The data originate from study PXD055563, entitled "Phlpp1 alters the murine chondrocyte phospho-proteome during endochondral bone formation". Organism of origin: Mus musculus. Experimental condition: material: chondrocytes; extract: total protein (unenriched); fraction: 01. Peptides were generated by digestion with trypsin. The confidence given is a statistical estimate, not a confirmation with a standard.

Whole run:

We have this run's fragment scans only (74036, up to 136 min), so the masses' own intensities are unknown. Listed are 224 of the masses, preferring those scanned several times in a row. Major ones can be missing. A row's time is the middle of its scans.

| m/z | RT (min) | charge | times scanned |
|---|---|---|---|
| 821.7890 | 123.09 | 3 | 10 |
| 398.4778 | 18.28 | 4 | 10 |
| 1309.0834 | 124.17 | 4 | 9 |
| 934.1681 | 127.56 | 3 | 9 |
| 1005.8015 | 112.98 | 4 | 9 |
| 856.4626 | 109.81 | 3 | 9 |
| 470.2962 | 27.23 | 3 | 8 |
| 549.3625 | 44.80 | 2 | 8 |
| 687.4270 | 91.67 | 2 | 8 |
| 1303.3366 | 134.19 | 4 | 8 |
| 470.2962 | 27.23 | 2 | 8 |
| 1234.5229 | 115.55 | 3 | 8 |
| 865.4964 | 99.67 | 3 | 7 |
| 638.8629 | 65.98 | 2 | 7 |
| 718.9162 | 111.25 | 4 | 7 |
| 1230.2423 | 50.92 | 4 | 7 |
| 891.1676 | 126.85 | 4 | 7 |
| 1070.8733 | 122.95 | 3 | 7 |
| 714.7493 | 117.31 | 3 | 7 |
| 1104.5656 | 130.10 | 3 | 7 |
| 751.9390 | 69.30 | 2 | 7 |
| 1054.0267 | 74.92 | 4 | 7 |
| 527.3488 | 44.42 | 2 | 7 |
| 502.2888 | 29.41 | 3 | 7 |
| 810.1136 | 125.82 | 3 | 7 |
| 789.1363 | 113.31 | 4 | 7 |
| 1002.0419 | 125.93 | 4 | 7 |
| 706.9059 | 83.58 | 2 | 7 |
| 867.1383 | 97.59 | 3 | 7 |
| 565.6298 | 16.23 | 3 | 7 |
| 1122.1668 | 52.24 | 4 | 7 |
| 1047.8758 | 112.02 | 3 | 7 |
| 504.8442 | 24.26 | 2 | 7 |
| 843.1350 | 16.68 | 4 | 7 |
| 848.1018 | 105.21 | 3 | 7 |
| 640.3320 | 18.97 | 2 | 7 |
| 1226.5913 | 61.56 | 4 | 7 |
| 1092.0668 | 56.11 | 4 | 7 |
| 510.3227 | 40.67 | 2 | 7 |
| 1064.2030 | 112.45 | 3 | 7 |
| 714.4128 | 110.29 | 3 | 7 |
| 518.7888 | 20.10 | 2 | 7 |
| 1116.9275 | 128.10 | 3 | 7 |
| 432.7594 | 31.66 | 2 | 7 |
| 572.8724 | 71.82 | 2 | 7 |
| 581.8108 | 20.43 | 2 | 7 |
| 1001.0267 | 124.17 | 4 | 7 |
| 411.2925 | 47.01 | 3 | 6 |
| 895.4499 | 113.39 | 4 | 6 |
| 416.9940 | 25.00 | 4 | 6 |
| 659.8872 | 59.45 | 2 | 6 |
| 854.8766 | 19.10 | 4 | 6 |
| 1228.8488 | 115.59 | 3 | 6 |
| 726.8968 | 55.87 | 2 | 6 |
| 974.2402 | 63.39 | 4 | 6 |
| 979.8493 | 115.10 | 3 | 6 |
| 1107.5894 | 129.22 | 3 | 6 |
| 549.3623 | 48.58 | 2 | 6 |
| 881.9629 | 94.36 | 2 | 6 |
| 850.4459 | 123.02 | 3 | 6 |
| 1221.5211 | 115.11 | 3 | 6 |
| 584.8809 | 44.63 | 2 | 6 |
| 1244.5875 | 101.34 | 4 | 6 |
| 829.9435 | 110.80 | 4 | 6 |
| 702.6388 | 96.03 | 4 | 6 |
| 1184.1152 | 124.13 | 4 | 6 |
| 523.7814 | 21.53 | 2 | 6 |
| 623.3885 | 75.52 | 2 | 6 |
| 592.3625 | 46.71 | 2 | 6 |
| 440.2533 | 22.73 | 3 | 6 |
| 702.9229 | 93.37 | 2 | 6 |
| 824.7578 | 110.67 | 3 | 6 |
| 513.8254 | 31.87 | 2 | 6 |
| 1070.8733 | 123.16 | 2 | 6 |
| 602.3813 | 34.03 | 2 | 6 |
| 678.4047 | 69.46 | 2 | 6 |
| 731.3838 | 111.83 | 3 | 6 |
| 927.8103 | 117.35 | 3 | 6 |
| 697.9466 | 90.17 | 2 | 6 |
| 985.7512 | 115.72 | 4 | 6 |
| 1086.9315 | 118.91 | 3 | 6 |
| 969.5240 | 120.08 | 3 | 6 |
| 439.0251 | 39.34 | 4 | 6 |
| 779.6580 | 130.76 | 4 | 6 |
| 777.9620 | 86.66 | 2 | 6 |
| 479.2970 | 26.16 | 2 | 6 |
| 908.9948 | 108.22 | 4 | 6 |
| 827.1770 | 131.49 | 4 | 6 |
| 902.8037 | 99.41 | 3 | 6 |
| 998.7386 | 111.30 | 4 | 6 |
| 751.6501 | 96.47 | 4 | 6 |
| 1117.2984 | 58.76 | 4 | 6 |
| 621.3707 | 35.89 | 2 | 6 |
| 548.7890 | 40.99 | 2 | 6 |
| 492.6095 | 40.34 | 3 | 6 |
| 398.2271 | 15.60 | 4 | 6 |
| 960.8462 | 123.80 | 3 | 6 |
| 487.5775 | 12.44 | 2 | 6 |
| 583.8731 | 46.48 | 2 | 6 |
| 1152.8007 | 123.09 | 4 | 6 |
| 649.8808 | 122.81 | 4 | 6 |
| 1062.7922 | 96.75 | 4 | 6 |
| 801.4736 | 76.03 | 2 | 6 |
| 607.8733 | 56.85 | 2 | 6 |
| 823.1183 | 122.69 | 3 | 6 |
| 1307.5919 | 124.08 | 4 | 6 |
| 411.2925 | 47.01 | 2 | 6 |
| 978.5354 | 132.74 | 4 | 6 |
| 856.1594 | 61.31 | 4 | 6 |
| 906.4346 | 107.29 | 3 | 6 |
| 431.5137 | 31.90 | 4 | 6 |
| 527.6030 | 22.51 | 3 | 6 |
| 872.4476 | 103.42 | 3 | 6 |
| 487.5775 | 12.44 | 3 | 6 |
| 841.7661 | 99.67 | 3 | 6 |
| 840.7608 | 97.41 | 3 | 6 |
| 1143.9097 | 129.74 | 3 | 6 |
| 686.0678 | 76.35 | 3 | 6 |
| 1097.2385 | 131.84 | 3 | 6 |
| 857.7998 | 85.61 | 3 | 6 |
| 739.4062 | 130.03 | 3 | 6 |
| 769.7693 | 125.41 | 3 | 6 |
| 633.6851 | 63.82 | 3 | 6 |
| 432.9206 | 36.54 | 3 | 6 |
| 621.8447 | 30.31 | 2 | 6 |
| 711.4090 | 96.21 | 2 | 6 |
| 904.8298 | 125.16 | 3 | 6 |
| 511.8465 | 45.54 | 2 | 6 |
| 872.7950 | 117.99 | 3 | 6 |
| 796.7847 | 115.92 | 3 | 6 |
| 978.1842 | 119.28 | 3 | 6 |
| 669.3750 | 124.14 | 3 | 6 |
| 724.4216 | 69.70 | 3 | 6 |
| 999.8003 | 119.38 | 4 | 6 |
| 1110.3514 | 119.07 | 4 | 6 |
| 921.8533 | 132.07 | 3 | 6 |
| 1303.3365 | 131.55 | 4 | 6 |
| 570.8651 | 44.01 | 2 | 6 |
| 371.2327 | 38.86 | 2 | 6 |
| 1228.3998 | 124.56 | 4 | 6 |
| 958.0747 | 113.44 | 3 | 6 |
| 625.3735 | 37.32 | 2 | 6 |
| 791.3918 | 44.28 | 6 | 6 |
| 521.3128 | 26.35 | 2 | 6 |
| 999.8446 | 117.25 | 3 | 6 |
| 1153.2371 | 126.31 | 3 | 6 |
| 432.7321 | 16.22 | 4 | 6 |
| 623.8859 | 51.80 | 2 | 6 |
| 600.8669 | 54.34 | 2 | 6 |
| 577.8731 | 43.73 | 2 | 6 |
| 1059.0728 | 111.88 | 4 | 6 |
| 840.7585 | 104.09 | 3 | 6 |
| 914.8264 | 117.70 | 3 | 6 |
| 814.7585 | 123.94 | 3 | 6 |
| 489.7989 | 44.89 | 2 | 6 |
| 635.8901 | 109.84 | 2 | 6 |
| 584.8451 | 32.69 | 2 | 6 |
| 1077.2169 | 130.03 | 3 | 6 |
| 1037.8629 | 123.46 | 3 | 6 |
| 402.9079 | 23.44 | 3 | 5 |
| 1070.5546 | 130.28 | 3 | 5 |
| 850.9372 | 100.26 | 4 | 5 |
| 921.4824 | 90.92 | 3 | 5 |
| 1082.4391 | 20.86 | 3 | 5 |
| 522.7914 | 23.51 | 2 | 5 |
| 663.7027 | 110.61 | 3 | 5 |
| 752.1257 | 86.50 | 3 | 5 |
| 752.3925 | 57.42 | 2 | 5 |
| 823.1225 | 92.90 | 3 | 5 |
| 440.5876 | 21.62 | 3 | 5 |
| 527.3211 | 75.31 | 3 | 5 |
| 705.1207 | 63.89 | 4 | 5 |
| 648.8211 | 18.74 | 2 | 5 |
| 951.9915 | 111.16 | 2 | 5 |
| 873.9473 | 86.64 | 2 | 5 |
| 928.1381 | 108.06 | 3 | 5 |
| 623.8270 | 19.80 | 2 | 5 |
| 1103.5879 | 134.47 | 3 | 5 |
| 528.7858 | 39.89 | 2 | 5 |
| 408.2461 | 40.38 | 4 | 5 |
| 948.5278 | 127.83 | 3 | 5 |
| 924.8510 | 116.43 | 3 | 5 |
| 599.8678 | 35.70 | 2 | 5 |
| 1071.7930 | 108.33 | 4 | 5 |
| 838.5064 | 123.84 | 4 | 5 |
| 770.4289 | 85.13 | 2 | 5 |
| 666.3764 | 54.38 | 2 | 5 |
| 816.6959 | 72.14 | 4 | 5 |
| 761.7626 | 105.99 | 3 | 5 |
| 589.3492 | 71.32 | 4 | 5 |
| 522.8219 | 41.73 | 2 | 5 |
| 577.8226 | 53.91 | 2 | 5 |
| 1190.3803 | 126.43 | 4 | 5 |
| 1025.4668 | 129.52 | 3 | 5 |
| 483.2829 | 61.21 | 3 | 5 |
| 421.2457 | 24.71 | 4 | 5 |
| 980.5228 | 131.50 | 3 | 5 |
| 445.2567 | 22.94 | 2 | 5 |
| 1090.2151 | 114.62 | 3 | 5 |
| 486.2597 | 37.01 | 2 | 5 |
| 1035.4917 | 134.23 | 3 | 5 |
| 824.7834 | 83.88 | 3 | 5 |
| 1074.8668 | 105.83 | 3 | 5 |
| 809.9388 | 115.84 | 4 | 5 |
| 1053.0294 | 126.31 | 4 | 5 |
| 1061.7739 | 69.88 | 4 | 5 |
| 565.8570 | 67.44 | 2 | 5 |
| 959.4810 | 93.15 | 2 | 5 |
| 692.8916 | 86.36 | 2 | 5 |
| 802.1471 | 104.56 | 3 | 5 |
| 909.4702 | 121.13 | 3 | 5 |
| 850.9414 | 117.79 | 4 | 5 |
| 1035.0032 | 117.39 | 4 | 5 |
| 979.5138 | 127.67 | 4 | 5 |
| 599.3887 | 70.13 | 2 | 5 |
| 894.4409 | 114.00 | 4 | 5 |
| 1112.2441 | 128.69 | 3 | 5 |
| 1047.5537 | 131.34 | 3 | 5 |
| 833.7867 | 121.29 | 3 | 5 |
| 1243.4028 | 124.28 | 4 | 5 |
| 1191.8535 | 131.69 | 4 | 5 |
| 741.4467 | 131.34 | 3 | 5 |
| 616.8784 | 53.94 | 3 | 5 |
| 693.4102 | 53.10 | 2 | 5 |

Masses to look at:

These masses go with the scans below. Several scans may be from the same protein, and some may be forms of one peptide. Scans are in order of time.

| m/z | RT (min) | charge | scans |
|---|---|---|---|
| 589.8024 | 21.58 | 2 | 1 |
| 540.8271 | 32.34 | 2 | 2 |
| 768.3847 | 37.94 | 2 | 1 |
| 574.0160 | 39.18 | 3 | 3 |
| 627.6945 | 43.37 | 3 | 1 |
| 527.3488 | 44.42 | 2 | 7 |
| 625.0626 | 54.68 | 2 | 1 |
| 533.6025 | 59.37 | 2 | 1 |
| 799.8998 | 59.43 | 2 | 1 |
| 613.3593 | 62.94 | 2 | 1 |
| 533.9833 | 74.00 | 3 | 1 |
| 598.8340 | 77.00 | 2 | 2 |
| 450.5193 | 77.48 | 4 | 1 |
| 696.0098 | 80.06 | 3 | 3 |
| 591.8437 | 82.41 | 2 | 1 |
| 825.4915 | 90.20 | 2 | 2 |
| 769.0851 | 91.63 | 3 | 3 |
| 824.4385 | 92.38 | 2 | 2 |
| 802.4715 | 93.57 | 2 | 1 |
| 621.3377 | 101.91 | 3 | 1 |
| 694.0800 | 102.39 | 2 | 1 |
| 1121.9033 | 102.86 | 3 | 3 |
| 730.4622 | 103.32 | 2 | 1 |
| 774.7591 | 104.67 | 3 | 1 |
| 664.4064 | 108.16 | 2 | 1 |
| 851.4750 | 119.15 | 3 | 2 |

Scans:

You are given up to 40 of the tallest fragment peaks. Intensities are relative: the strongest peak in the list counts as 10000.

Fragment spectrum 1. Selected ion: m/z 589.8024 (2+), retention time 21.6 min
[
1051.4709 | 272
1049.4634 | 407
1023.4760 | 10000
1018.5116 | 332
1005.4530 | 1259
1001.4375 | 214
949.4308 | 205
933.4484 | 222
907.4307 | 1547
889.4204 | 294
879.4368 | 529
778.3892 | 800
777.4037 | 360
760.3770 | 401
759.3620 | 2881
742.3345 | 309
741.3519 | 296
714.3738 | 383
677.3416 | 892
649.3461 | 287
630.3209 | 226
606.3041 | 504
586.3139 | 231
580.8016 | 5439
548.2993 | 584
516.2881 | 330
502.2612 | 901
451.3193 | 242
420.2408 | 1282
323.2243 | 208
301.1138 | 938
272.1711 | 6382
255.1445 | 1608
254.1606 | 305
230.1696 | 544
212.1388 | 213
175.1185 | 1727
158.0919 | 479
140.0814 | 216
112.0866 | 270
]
Matched peaks: 175.12: y1; 272.17: y2; 502.26: y4; 759.36: y6; 420.24: b1; 548.30: b2; 677.34: b3; 778.39: b4; 907.43: b5; 158.09: y1-NH3; 254.16: y2-H2O; 255.14: y2-NH3; 741.35: y6-H2O; 742.33: y6-NH3; 760.38: b4-H2O; 889.42: b5-H2O; 649.35: a3; 879.44: a5; 580.80: parent-H2O 2+; 112.09: immonium R-NH3
Putative peptide: (tmtpro)-DQETEPR
How sure: confident

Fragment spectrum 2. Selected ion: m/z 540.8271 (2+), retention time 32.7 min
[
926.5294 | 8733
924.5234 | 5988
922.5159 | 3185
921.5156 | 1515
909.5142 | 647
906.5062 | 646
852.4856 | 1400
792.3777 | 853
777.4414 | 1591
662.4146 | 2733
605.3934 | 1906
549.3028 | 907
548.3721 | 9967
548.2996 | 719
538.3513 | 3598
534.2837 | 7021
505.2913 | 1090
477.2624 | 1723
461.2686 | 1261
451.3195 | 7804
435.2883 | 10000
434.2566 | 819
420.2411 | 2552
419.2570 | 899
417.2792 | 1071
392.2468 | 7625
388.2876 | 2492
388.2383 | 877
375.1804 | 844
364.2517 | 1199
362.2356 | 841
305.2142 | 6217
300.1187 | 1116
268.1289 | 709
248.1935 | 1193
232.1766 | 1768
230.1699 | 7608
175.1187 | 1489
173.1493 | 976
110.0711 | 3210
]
Matched peaks: none
Putative peptide: no peptide assigned

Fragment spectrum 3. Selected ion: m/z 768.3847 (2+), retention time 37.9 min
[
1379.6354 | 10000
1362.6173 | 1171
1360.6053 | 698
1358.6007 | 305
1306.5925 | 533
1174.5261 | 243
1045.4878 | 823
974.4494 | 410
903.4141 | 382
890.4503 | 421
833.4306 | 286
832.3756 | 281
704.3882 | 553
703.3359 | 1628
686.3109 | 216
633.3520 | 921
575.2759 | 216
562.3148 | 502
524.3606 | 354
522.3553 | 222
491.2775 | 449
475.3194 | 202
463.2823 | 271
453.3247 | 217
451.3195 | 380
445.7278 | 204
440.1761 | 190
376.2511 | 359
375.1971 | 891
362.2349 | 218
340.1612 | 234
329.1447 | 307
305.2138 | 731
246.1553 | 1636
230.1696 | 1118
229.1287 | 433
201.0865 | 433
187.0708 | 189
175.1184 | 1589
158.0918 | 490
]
Matched peaks: 175.12: y1; 246.16: y2; 375.20: y3; 575.28: y5; 703.34: y7; 832.38: y8; 903.41: y9; 974.45: y10; 1045.49: y11; 1174.53: y12; 362.23: b1; 491.28: b2; 562.31: b3; 633.35: b4; 704.39: b5; 833.43: b6; 890.45: b7; 158.09: y1-NH3; 229.13: y2-NH3; 686.31: y7-NH3; 463.28: a2; 187.07: int(EG); 201.09: int(EA); 329.14: int(AAEG); 305.21: whole tag
Putative peptide: (tmtpro)-GEAAAEGAAEEAR
How sure: confident

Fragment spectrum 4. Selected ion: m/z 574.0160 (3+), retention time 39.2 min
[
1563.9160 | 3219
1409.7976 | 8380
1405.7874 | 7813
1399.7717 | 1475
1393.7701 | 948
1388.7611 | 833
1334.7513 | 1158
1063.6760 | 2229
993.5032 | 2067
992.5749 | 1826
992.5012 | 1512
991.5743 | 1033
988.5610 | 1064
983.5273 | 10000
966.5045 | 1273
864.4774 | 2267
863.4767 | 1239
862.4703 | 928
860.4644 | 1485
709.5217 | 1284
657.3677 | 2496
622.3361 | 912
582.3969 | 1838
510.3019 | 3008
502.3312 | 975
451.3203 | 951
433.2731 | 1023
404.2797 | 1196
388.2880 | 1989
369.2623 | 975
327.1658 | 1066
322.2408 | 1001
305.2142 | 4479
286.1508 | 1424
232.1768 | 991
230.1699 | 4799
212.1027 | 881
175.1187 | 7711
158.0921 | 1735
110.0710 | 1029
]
Matched peaks: 175.12: y1; 657.37: y6; 983.53: y10; 369.26: b1 2+; 1063.68: b5; 158.09: y1-NH3; 286.15: y2-NH3; 966.50: y10-NH3; 709.52: a1; 327.17: int(PSAA); 305.21: whole tag
Putative peptide: (tmtpro)-K(tmtpro)PSAAPVSAQR
How sure: fairly confident

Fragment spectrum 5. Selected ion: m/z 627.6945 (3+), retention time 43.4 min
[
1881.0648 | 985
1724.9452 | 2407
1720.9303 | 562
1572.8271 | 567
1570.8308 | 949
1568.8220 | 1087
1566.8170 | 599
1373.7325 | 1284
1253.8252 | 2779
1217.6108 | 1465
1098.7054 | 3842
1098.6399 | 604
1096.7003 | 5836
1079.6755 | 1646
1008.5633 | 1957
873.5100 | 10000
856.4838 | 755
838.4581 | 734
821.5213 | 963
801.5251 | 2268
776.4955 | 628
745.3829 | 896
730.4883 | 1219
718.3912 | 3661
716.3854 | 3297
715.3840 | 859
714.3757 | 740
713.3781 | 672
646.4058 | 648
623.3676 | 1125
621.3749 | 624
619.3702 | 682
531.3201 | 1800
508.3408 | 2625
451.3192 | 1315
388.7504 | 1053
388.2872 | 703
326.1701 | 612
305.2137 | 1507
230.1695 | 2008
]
Matched peaks: 451.32: y1; 508.34: y2; 623.37: y3; 838.46: y5; 1008.56: y7; 873.51: b5; 1373.73: b10; 531.32: b2-NH3; 856.48: b5-NH3; 1881.06: parent; 326.17: int(PLN(deam)); 305.21: whole tag
Putative peptide: (tmtpro)-SRPLN(deam)AVSQDGK(tmtpro)
How sure: fairly confident

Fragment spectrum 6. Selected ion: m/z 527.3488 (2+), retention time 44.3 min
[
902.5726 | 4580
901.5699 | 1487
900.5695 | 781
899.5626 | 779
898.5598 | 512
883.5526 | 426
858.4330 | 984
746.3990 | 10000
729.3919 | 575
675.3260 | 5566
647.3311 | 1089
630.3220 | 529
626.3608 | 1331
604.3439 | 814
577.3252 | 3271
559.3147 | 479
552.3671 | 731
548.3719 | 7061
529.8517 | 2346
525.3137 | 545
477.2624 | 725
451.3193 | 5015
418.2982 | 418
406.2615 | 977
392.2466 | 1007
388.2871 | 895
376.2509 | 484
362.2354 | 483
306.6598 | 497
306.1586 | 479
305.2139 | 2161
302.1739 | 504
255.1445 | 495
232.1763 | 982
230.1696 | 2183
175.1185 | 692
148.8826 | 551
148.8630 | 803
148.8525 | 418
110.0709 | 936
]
Matched peaks: none
Putative peptide: none found

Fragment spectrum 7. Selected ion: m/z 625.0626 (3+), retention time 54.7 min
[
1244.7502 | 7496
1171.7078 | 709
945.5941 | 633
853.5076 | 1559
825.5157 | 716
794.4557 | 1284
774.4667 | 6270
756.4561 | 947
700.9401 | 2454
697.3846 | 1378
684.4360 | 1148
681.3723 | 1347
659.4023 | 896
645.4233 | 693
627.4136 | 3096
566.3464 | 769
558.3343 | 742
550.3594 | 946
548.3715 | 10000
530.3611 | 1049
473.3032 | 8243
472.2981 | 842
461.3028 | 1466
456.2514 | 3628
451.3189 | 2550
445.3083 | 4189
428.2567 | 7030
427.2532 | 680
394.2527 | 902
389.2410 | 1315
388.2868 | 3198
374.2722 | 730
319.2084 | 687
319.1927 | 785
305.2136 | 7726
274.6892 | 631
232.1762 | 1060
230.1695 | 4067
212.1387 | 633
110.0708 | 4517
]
Matched peaks: 451.32: y1; 548.37: y2; 274.69: y2 2+; 645.42: y3; 774.47: y4; 550.36: b5 2+; 530.36: y2-H2O; 627.41: y3-H2O; 756.46: y4-H2O; 853.51: y5-H2O; 427.25: y5-H2O 2+; 305.21: whole tag
Putative peptide: (tmtpro)-AK(tmtpro)PPPEPPK(tmtpro)
How sure: fairly confident
Also possible: (tmtpro)-PAPPK(tmtpro)PEPK(tmtpro) [doubtful]
More than one peptide fits the precursor and some of the fragments.

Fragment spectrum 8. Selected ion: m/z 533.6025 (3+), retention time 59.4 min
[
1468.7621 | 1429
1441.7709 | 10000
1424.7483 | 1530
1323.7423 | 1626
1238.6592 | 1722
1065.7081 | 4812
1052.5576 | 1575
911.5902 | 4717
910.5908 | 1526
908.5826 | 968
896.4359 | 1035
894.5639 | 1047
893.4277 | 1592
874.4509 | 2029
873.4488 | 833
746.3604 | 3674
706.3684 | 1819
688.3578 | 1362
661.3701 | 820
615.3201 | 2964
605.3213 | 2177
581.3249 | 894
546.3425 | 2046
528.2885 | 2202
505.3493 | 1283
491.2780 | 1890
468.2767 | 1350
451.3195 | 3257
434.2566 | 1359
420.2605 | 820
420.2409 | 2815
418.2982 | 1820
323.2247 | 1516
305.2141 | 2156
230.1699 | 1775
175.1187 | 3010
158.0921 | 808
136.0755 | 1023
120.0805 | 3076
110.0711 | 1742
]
Matched peaks: 175.12: y1; 528.29: y4; 615.32: y5; 746.36: y6; 893.43: y7; 420.24: b1; 491.28: b2; 605.32: b3; 706.37: b4; 158.09: y1-NH3; 688.36: b4-H2O; 120.08: immonium F; 305.21: whole tag
Putative peptide: (tmtpro)-N(deam)ANTFMSPQQR
How sure: confident

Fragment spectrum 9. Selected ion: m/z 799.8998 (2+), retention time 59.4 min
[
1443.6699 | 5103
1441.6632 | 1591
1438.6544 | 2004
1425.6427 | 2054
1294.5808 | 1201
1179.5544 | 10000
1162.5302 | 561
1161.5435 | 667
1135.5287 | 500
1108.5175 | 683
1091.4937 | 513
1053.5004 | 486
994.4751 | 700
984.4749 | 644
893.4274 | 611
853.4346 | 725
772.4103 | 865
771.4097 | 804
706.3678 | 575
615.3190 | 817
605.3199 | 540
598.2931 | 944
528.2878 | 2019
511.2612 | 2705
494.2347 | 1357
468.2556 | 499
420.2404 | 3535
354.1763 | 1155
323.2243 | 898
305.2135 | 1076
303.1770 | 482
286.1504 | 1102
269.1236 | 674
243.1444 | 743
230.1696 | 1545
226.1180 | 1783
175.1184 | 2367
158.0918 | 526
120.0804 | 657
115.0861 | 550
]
The same neutral mass as scan 8, in a different charge state and at about the same time. The peaks in common include scan 8's b1, b3, b4, y1, y4, y5 and y7.
Matched peaks: 175.12: y1; 303.18: y2; 528.29: y4; 615.32: y5; 893.43: y7; 994.48: y8; 1108.52: y9; 1179.55: y10; 420.24: b1; 605.32: b3; 706.37: b4; 853.43: b5; 984.47: b6; 158.09: y1-NH3; 286.15: y2-NH3; 511.26: y4-NH3; 598.29: y5-NH3; 1091.49: y9-NH3; 1161.54: y10-H2O; 1162.53: y10-NH3; 1053.50: b7-H2O; 226.12: int(PQ); 354.18: int(PQQ); 120.08: immonium F; 305.21: whole tag
Putative peptide: (tmtpro)-N(deam)ANTFMSPQQR
How sure: confident

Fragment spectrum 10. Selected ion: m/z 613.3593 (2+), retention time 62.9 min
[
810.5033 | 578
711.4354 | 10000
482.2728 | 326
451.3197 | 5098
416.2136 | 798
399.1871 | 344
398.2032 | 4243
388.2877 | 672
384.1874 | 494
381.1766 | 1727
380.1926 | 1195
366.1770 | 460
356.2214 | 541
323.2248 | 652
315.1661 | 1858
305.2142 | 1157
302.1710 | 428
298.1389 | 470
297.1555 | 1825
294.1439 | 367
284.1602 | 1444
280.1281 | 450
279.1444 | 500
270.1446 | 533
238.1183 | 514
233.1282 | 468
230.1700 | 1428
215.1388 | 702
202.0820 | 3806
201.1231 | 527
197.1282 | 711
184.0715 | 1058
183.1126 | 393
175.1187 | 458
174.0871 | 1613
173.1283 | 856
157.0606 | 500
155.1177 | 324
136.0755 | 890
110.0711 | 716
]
Matched peaks: 451.32: y1; 711.44: y3; 810.50: y4; 202.08: b2; 315.17: b3; 416.21: b4; 184.07: b2-H2O; 297.16: b3-H2O; 298.14: b3-NH3; 398.20: b4-H2O; 399.19: b4-NH3; 174.09: a2; 173.13: int(SI-CO); 183.11: int(SI-H2O); 197.13: int(VP); 201.12: int(SI); 215.14: int(IT); 284.16: int(SIT-H2O); 302.17: int(SIT); 136.08: immonium Y; 305.21: whole tag
Putative peptide: NSITVPYK(tmtpro)
How sure: confident

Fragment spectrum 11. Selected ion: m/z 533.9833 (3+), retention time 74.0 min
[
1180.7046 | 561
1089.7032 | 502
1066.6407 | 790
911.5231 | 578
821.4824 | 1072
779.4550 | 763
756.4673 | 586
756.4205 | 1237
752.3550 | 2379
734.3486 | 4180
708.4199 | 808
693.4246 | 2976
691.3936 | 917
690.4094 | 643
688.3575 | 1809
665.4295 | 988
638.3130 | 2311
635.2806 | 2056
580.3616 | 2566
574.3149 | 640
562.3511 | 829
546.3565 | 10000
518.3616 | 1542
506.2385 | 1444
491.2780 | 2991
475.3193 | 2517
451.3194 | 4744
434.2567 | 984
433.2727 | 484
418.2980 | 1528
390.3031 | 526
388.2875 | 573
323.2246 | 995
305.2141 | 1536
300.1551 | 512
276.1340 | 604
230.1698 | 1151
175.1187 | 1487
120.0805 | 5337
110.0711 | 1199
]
Matched peaks: 451.32: y1; 580.36: y2; 708.42: y3; 779.46: y4; 418.30: b1; 475.32: b2; 546.36: b3; 693.42: b4; 821.48: b5; 562.35: y2-H2O; 690.41: y3-H2O; 691.39: y3-NH3; 390.30: a1; 518.36: a3; 665.43: a4; 276.13: int(FQ); 120.08: immonium F; 305.21: whole tag
Putative peptide: (tmtpro)-LGAFQAQEK(tmtpro)
How sure: confident
Probable co-eluting peptide: (tmtpro)-EGM(ox)NIVEAMER (3+, m/z 533.60): 175.12: y1; 491.28: b2; 506.24: y4; 635.28: y5; 638.31: b3; 734.35: y6; 752.36: b4

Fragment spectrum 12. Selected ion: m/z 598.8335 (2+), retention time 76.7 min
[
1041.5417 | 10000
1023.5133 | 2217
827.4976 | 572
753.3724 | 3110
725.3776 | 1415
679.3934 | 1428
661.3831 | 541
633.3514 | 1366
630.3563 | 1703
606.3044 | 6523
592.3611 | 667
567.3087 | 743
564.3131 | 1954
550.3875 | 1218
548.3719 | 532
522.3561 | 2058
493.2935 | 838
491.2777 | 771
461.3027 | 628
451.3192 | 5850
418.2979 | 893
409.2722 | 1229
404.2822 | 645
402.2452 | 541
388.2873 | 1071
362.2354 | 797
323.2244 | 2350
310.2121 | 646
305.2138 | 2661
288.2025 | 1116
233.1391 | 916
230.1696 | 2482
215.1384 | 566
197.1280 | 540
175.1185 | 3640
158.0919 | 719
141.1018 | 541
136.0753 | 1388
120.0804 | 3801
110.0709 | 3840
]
Matched peaks: 175.12: y1; 288.20: y2; 402.25: y3; 630.36: y5; 567.31: b2; 158.09: y1-NH3; 120.08: immonium F; 305.21: whole tag
Putative peptide: (tmtpro)-FDVENLR
How sure: fairly confident

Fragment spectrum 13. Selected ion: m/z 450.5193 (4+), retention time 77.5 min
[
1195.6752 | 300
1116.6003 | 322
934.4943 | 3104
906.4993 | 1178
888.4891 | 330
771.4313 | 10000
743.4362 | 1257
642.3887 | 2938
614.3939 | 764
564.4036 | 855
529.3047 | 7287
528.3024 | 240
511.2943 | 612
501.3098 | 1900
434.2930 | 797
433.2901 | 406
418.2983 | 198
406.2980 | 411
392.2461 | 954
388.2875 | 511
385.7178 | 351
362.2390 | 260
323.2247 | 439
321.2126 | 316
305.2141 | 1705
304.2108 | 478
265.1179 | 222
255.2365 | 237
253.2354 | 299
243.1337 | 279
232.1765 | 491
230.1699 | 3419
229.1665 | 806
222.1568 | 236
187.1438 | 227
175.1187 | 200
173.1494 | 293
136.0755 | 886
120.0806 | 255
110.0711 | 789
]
Matched peaks: 564.40: y2; 433.29: y5 2+; 392.25: b1; 529.30: b2; 642.39: b3; 771.43: b4; 934.49: b5; 434.29: y1-NH3; 511.29: b2-H2O; 1116.60: b7-H2O; 501.31: a2; 614.39: a3; 743.44: a4; 906.50: a5; 243.13: int(LE); 110.07: immonium H; 136.08: immonium Y; 305.21: whole tag
Putative peptide: (tmtpro)-SHLEYLSTLK(tmtpro)
How sure: confident

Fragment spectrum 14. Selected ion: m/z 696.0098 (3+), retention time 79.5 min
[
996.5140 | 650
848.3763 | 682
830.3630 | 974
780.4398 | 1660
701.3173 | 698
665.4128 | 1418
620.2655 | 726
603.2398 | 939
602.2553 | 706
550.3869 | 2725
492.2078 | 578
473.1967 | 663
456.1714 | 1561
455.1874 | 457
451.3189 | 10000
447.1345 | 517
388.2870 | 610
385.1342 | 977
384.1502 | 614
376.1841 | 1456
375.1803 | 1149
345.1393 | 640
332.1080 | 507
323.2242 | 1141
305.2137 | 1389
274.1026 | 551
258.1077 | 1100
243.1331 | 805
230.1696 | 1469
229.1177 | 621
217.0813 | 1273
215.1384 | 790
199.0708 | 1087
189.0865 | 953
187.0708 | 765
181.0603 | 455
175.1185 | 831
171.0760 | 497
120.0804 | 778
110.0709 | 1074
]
Matched peaks: 451.32: y1; 550.39: y2; 665.41: y3; 780.44: y4; 996.51: y6; 473.20: b5; 620.27: b6; 848.38: b8; 199.07: b2-NH3; 384.15: b4-H2O; 385.13: b4-NH3; 455.19: b5-H2O; 456.17: b5-NH3; 602.26: b6-H2O; 603.24: b6-NH3; 701.32: b7-H2O; 830.36: b8-H2O; 187.07: int(GE); 189.09: int(ES-CO); 215.14: int(EL-CO); 217.08: int(ES); 229.12: int(VE); 243.13: int(EL); 258.11: int(GEA); 274.10: int(SGE); 332.11: int(SED); 345.14: int(SGEA); 376.18: int(FVE); 447.13: int(SEDD); 120.08: immonium F; 305.21: whole tag
Putative peptide: QSGEAFVELESEDDVK(tmtpro)
How sure: confident

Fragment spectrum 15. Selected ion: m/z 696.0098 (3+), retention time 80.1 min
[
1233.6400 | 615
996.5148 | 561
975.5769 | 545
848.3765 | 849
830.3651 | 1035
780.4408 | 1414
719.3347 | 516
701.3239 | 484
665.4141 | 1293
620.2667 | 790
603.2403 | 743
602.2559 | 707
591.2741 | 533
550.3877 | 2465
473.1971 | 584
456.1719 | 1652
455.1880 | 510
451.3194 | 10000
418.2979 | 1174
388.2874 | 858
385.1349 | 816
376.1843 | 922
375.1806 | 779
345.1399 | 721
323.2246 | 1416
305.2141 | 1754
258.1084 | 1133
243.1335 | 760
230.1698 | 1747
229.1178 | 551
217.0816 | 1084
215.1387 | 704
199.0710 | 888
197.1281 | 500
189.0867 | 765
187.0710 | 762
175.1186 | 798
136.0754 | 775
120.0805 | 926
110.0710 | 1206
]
Same precursor as scan 14. The peaks in common include scan 14's b5, b6, b8, y1, y2, y3, y4 and y6.
Matched peaks: 451.32: y1; 550.39: y2; 665.41: y3; 780.44: y4; 996.51: y6; 473.20: b5; 620.27: b6; 719.33: b7; 848.38: b8; 199.07: b2-NH3; 385.13: b4-NH3; 455.19: b5-H2O; 456.17: b5-NH3; 602.26: b6-H2O; 603.24: b6-NH3; 701.32: b7-H2O; 830.37: b8-H2O; 187.07: int(GE); 189.09: int(ES-CO); 215.14: int(EL-CO); 217.08: int(ES); 229.12: int(VE); 243.13: int(EL); 258.11: int(GEA); 345.14: int(SGEA); 376.18: int(FVE); 120.08: immonium F; 305.21: whole tag
Putative peptide: QSGEAFVELESEDDVK(tmtpro)
How sure: confident

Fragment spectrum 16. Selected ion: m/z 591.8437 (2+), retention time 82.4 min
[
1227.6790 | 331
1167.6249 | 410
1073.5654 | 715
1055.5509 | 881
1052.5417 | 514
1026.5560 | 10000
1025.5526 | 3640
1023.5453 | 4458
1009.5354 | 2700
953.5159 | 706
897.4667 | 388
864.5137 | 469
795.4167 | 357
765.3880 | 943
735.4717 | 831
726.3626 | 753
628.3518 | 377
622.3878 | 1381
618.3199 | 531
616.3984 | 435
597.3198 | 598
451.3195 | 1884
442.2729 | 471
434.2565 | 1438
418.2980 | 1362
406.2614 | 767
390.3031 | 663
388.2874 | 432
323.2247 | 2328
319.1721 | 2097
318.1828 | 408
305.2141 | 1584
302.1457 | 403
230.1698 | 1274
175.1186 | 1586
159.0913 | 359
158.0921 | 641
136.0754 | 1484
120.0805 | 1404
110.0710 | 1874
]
Matched peaks: 175.12: y1; 319.17: y3; 618.32: y6; 765.39: y7; 418.30: b1; 622.39: b3; 735.47: b4; 864.51: b5; 158.09: y1-NH3; 302.15: y3-NH3; 390.30: a1; 318.18: int(FGL); 120.08: immonium F; 305.21: whole tag
Putative peptide: (tmtpro)-IFGLEGSR
How sure: confident

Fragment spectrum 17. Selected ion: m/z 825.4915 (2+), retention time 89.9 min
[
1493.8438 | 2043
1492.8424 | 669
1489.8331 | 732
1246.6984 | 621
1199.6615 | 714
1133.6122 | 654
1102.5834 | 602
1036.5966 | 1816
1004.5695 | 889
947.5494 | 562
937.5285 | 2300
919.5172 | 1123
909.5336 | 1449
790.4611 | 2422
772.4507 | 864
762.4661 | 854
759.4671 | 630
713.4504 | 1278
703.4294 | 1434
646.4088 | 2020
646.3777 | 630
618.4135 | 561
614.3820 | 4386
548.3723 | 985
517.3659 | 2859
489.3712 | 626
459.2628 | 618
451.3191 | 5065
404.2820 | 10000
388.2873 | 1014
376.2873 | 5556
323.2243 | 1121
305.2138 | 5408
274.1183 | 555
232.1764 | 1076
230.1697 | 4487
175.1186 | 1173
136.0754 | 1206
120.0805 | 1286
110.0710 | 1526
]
Matched peaks: 451.32: y1; 614.38: y2; 713.45: y3; 947.55: y5; 1004.57: y6; 1133.61: y7; 1246.70: y8; 404.28: b1; 517.37: b2; 646.41: b3; 703.43: b4; 790.46: b5; 937.53: b6; 1036.60: b7; 1199.66: b8; 772.45: b5-H2O; 919.52: b6-H2O; 376.29: a1; 489.37: a2; 618.41: a3; 762.47: a5; 909.53: a6; 120.08: immonium F; 136.08: immonium Y; 305.21: whole tag
Putative peptide: (tmtpro)-VIEGSFVYK(tmtpro)
How sure: confident

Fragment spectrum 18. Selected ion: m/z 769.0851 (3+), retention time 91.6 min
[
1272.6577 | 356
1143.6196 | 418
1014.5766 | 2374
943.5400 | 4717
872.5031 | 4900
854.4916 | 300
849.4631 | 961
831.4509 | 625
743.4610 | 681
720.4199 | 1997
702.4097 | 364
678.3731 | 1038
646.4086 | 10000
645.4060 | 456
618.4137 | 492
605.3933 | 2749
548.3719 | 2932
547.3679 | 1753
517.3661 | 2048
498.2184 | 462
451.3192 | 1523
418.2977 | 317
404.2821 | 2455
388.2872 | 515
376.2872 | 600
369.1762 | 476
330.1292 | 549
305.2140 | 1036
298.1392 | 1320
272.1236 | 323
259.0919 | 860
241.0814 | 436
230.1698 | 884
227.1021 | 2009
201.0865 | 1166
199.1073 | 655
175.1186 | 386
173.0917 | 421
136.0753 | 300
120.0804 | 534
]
Matched peaks: 451.32: y1; 548.37: y2; 605.39: y3; 720.42: y4; 849.46: y5; 404.28: b1; 517.37: b2; 646.41: b3; 743.46: b4; 872.50: b5; 943.54: b6; 1014.58: b7; 1143.62: b8; 1272.66: b9; 702.41: y4-H2O; 831.45: y5-H2O; 854.49: b5-H2O; 376.29: a1; 618.41: a3; 173.09: int(EA-CO); 199.11: int(EP-CO); 201.09: int(EA); 227.10: int(EP); 241.08: int(EE-H2O); 259.09: int(EE); 272.12: int(EAA); 298.14: int(PEA); 330.13: int(AEE); 369.18: int(PEAA); 498.22: int(PEAAE); 305.21: whole tag
Putative peptide: (tmtpro)-VLEPEAAEEALEN(deam)GPK(tmtpro)
How sure: confident

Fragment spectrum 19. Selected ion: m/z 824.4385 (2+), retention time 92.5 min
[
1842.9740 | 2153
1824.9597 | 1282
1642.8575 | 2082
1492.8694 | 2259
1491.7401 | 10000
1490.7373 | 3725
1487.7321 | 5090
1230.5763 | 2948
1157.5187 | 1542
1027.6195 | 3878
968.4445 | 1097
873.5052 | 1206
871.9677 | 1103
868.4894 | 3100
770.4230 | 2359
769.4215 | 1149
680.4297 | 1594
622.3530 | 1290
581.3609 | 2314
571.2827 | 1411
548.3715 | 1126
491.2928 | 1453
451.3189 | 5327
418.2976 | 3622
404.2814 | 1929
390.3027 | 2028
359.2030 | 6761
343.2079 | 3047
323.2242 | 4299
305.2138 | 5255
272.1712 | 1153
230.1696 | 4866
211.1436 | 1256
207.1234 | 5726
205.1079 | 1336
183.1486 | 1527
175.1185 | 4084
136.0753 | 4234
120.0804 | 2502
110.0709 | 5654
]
Matched peaks: 175.12: y1; 272.17: y2; 359.20: y3; 571.28: y5; 968.44: y8; 1230.58: y10; 418.30: b1; 581.36: b2; 680.43: b3; 390.30: a1; 120.08: immonium F; 136.08: immonium Y; 305.21: whole tag
Putative peptide: (tmtpro)-IYVYSFPDSPR
How sure: confident
Probable co-eluting peptide: (tmtpro)-VSMFVLGTGDEPPPEK(tmtpro)R (3+, m/z 823.12): 622.35: b3; 769.42: b4; 868.49: b5; 1027.62: y6

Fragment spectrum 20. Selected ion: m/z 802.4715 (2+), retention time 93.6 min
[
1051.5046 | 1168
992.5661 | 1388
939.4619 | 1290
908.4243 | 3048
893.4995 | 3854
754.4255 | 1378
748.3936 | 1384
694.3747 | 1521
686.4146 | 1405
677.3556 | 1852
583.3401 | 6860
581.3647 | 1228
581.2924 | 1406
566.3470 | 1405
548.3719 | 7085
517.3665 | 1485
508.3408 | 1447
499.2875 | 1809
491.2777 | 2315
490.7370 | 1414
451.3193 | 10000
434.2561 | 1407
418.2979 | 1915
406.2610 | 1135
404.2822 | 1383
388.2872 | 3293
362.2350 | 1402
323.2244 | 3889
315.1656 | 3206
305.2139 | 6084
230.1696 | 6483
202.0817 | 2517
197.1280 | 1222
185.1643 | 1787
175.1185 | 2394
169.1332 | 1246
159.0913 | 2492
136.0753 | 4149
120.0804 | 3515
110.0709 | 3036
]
Matched peaks: 451.32: y1; 548.37: y2; 893.50: y7; 992.57: y8; 202.08: b2; 315.17: b3; 499.29: b5; 305.21: whole tag
Putative peptide: SNLLALVGGGSSPK(tmtpro)
How sure: confident

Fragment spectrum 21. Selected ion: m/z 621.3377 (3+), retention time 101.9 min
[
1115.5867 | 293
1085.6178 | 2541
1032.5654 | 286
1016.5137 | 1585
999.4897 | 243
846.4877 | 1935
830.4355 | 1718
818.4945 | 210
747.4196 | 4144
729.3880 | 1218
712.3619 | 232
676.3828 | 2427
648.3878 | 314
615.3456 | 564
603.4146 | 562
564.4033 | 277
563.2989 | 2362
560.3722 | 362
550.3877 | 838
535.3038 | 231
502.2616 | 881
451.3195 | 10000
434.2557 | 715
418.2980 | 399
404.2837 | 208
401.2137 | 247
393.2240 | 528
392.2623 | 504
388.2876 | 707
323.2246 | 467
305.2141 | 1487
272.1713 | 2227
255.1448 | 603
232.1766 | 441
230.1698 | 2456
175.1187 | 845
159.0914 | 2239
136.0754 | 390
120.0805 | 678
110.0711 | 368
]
Matched peaks: 175.12: y1; 272.17: y2; 401.21: y3; 502.26: y4; 615.35: y5; 729.39: y6; 830.44: y7; 1016.51: y8; 1115.59: y9; 434.26: b1; 563.30: b2; 676.38: b3; 747.42: b4; 846.49: b5; 1032.57: b6; 255.14: y2-NH3; 712.36: y6-NH3; 999.49: y8-NH3; 535.30: a2; 648.39: a3; 818.49: a5; 159.09: immonium W; 305.21: whole tag
Putative peptide: (tmtpro)-EEIAVWTNLTEPR
How sure: confident

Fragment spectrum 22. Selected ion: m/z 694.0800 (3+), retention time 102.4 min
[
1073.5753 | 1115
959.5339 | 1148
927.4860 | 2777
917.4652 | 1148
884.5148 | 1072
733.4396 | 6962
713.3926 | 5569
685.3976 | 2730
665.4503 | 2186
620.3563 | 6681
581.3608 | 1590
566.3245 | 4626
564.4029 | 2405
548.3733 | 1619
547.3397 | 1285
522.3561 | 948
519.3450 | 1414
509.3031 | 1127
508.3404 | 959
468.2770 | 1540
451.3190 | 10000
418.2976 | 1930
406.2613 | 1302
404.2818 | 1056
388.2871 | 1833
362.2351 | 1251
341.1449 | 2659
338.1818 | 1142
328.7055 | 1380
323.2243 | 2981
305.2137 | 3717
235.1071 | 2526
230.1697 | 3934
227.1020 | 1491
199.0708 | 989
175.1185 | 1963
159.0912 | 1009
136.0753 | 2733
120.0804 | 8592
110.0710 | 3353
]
Matched peaks: none
Putative peptide: no reliable match

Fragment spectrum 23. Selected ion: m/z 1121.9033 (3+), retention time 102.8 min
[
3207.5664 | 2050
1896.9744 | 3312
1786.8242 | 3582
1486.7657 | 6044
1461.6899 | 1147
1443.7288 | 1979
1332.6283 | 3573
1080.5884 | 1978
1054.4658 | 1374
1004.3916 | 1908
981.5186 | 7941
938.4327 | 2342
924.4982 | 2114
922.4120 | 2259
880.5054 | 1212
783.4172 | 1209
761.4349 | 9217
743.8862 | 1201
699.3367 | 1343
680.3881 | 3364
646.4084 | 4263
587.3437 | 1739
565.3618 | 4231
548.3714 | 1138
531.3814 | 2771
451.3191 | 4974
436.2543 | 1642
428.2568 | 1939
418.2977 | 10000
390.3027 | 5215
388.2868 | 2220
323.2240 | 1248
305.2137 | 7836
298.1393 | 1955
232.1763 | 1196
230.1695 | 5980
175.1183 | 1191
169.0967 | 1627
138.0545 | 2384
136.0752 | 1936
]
Matched peaks: none
Putative peptide: unidentified

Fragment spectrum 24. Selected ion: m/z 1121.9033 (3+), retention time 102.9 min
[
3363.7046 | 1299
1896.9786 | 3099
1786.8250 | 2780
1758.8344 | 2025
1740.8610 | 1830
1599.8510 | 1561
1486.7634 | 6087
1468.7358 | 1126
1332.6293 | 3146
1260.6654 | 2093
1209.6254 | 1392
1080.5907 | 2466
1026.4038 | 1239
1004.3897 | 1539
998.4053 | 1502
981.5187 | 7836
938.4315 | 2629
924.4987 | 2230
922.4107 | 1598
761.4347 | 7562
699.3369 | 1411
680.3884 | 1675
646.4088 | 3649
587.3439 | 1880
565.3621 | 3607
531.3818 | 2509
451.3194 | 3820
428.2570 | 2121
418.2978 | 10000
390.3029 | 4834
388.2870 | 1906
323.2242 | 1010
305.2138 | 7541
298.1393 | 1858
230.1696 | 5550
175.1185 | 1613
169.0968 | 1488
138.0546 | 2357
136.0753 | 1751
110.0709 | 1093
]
Matched peaks: none
Putative peptide: none found

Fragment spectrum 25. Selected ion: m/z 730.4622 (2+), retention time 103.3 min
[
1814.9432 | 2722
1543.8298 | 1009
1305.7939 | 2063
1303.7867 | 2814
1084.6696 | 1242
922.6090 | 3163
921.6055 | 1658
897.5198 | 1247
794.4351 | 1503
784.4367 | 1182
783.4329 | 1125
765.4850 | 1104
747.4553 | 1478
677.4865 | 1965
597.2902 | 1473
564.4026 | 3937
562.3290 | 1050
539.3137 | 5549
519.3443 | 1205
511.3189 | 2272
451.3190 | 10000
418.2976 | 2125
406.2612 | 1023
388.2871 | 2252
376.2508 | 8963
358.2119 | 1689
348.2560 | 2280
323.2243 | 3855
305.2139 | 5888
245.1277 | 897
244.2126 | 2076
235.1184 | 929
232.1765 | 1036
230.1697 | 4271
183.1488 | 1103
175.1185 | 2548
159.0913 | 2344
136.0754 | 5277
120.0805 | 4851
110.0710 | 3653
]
Matched peaks: 451.32: y1; 564.40: y2; 677.49: y3; 921.61: y5; 1084.67: y6; 376.25: b1; 539.31: b2; 783.43: b4; 348.26: a1; 511.32: a2; 245.13: int(PF); 358.21: int(PFL); 120.08: immonium F; 136.08: immonium Y; 305.21: whole tag
Putative peptide: (tmtpro)-AYPFLLK(tmtpro)
How sure: confident

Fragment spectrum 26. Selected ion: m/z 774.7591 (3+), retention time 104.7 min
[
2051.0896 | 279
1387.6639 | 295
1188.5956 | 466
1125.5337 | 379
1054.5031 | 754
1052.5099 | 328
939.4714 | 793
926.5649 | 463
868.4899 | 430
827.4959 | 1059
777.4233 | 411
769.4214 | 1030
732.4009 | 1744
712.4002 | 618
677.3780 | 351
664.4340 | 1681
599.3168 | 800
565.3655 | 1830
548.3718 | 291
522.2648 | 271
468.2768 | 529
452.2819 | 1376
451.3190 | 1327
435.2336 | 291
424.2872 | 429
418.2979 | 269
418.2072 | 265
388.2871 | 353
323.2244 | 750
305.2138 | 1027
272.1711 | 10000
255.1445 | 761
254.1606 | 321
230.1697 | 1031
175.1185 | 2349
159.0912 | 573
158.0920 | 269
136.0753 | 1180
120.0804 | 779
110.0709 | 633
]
Matched peaks: 175.12: y1; 272.17: y2; 452.28: b1; 565.37: b2; 664.43: b3; 827.50: b4; 926.56: b5; 2051.09: b12; 158.09: y1-NH3; 254.16: y2-H2O; 255.14: y2-NH3; 424.29: a1; 677.38: int(DEK(tmtpro)); 120.08: immonium F; 136.08: immonium Y; 305.21: whole tag
Putative peptide: (tmtpro)-FLVYVAN(deam)FDEK(tmtpro)DPR
How sure: leaning

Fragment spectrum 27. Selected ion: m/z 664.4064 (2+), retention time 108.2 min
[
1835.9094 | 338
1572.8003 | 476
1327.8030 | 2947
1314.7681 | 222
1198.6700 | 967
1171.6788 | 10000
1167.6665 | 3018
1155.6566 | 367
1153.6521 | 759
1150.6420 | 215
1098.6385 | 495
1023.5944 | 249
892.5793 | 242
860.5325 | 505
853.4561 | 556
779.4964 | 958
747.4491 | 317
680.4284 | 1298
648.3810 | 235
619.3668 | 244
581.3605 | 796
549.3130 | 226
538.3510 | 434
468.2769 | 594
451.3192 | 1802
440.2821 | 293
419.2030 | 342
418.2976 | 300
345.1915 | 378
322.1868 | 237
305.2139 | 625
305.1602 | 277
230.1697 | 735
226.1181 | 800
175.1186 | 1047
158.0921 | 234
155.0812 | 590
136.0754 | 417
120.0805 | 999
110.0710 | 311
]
Matched peaks: 175.12: y1; 322.19: y2; 549.31: y4; 648.38: y5; 747.45: y6; 860.53: y7; 468.28: b1; 581.36: b2; 680.43: b3; 779.50: b4; 892.58: b5; 158.09: y1-NH3; 305.16: y2-NH3; 419.20: y3-NH3; 440.28: a1; 1327.80: parent; 120.08: immonium F; 136.08: immonium Y; 305.21: whole tag
Putative peptide: (tmtpro)-YLVVLNFR
How sure: confident

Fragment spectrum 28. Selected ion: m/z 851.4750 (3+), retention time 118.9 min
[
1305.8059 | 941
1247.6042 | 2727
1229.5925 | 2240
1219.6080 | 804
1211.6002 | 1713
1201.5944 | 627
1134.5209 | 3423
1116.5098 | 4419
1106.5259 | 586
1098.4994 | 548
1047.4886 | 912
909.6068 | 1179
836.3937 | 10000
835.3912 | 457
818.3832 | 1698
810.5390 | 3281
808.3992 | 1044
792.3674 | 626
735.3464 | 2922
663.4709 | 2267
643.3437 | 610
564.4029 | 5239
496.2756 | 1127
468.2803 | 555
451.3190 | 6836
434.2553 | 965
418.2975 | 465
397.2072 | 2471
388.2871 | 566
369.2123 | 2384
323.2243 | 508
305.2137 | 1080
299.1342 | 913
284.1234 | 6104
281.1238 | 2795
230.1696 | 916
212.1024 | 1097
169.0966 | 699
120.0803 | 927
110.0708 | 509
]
Matched peaks: 451.32: y1; 564.40: y2; 663.47: y3; 810.54: y4; 909.61: y5; 1305.81: y9; 434.26: b1; 735.35: b4; 836.39: b5; 1047.49: b7; 1134.52: b8; 1247.60: b9; 818.38: b5-H2O; 1116.51: b8-H2O; 1229.59: b9-H2O; 808.40: a5; 1106.53: a8; 1219.61: a9; 169.10: int(PA); 212.10: int(PN); 281.12: int(PNS-H2O); 284.12: int(PAD); 299.13: int(PNS); 369.21: int(SIPA); 397.21: int(IPAD); 496.28: int(PADIV); 643.34: int(PADIVF); 120.08: immonium F; 305.21: whole tag
Putative peptide: (tmtpro)-EGDETPNSIPADIVFVIK(tmtpro)
How sure: confident

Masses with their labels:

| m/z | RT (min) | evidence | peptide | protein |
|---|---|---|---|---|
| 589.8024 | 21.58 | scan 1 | (tmtpro)-DQETEPR | Tasor2 |
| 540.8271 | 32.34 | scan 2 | unassigned | - |
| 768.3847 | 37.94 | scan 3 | (tmtpro)-GEAAAEGAAEEAR | Acbd3 |
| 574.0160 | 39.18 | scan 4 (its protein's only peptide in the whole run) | (tmtpro)-K(tmtpro)PSAAPVSAQR | Brap (rests on one peptide) |
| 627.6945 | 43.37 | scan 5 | (tmtpro)-SRPLN(deam)AVSQDGK(tmtpro) | Ybx3 |
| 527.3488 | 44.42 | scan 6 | unassigned | - |
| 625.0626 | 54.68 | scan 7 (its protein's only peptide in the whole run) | (tmtpro)-AK(tmtpro)PPPEPPK(tmtpro) | Ccdc87 (rests on one peptide) |
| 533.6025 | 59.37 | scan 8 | (tmtpro)-N(deam)ANTFMSPQQR | Mgp |
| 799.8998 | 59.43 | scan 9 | (tmtpro)-N(deam)ANTFMSPQQR | Mgp |
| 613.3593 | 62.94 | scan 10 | NSITVPYK(tmtpro) | Pura |
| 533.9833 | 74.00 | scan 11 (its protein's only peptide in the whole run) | (tmtpro)-LGAFQAQEK(tmtpro) | Prim1 (rests on one peptide) |
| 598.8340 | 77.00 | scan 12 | (tmtpro)-FDVENLR | Tasor2 |
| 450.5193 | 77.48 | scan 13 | (tmtpro)-SHLEYLSTLK(tmtpro) | Slc3a2 |
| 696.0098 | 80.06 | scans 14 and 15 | QSGEAFVELESEDDVK(tmtpro) | Hnrnpf |
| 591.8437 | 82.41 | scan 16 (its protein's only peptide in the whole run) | (tmtpro)-IFGLEGSR | Itga10 (rests on one peptide) |
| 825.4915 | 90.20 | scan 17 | (tmtpro)-VIEGSFVYK(tmtpro) | Gdi2 |
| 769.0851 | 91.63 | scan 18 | (tmtpro)-VLEPEAAEEALEN(deam)GPK(tmtpro) | Acbd3 |
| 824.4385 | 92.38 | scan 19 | (tmtpro)-IYVYSFPDSPR | Wdr45 |
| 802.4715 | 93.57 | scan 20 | SNLLALVGGGSSPK(tmtpro) | Wdr45 |
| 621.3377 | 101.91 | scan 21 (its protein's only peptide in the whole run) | (tmtpro)-EEIAVWTNLTEPR | Pitx1 (rests on one peptide) |
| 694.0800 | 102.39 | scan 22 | unassigned | - |
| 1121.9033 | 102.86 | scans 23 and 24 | unassigned | - |
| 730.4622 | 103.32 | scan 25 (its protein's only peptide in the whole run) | (tmtpro)-AYPFLLK(tmtpro) | gag-pol (rests on one peptide) |
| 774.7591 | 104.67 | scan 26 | (tmtpro)-FLVYVAN(deam)FDEK(tmtpro)DPR (uncertain) | Gdi2, if the peptide is right |
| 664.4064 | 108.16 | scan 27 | (tmtpro)-YLVVLNFR | Slc3a2 |
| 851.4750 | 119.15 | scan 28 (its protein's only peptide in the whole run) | (tmtpro)-EGDETPNSIPADIVFVIK(tmtpro) | Dnajb4 (rests on one peptide) |

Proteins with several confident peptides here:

- Scans 1 and 12: 2 peptides of Protein TASOR 2 (Tasor2, Q5DTT3). These scans cover residues 1804-1810 and 1854-1860 of its 2382 residues.
- Scans 3 and 18: 2 peptides of Golgi resident protein GCP60 (Acbd3, Q8BMP6). These scans cover residues 58-70 and 345-360 of its 525 residues.
- Scans 13 and 27: 2 peptides of Amino acid transporter heavy chain SLC3A2 (Slc3a2, P10852). These scans cover residues 139-148 and 456-463 of its 526 residues.
- Scans 19 and 20: 2 peptides of WD repeat domain phosphoinositide-interacting protein 4 (Wdr45, Q91VM3). These scans cover residues 60-73 and 123-133 of its 360 residues.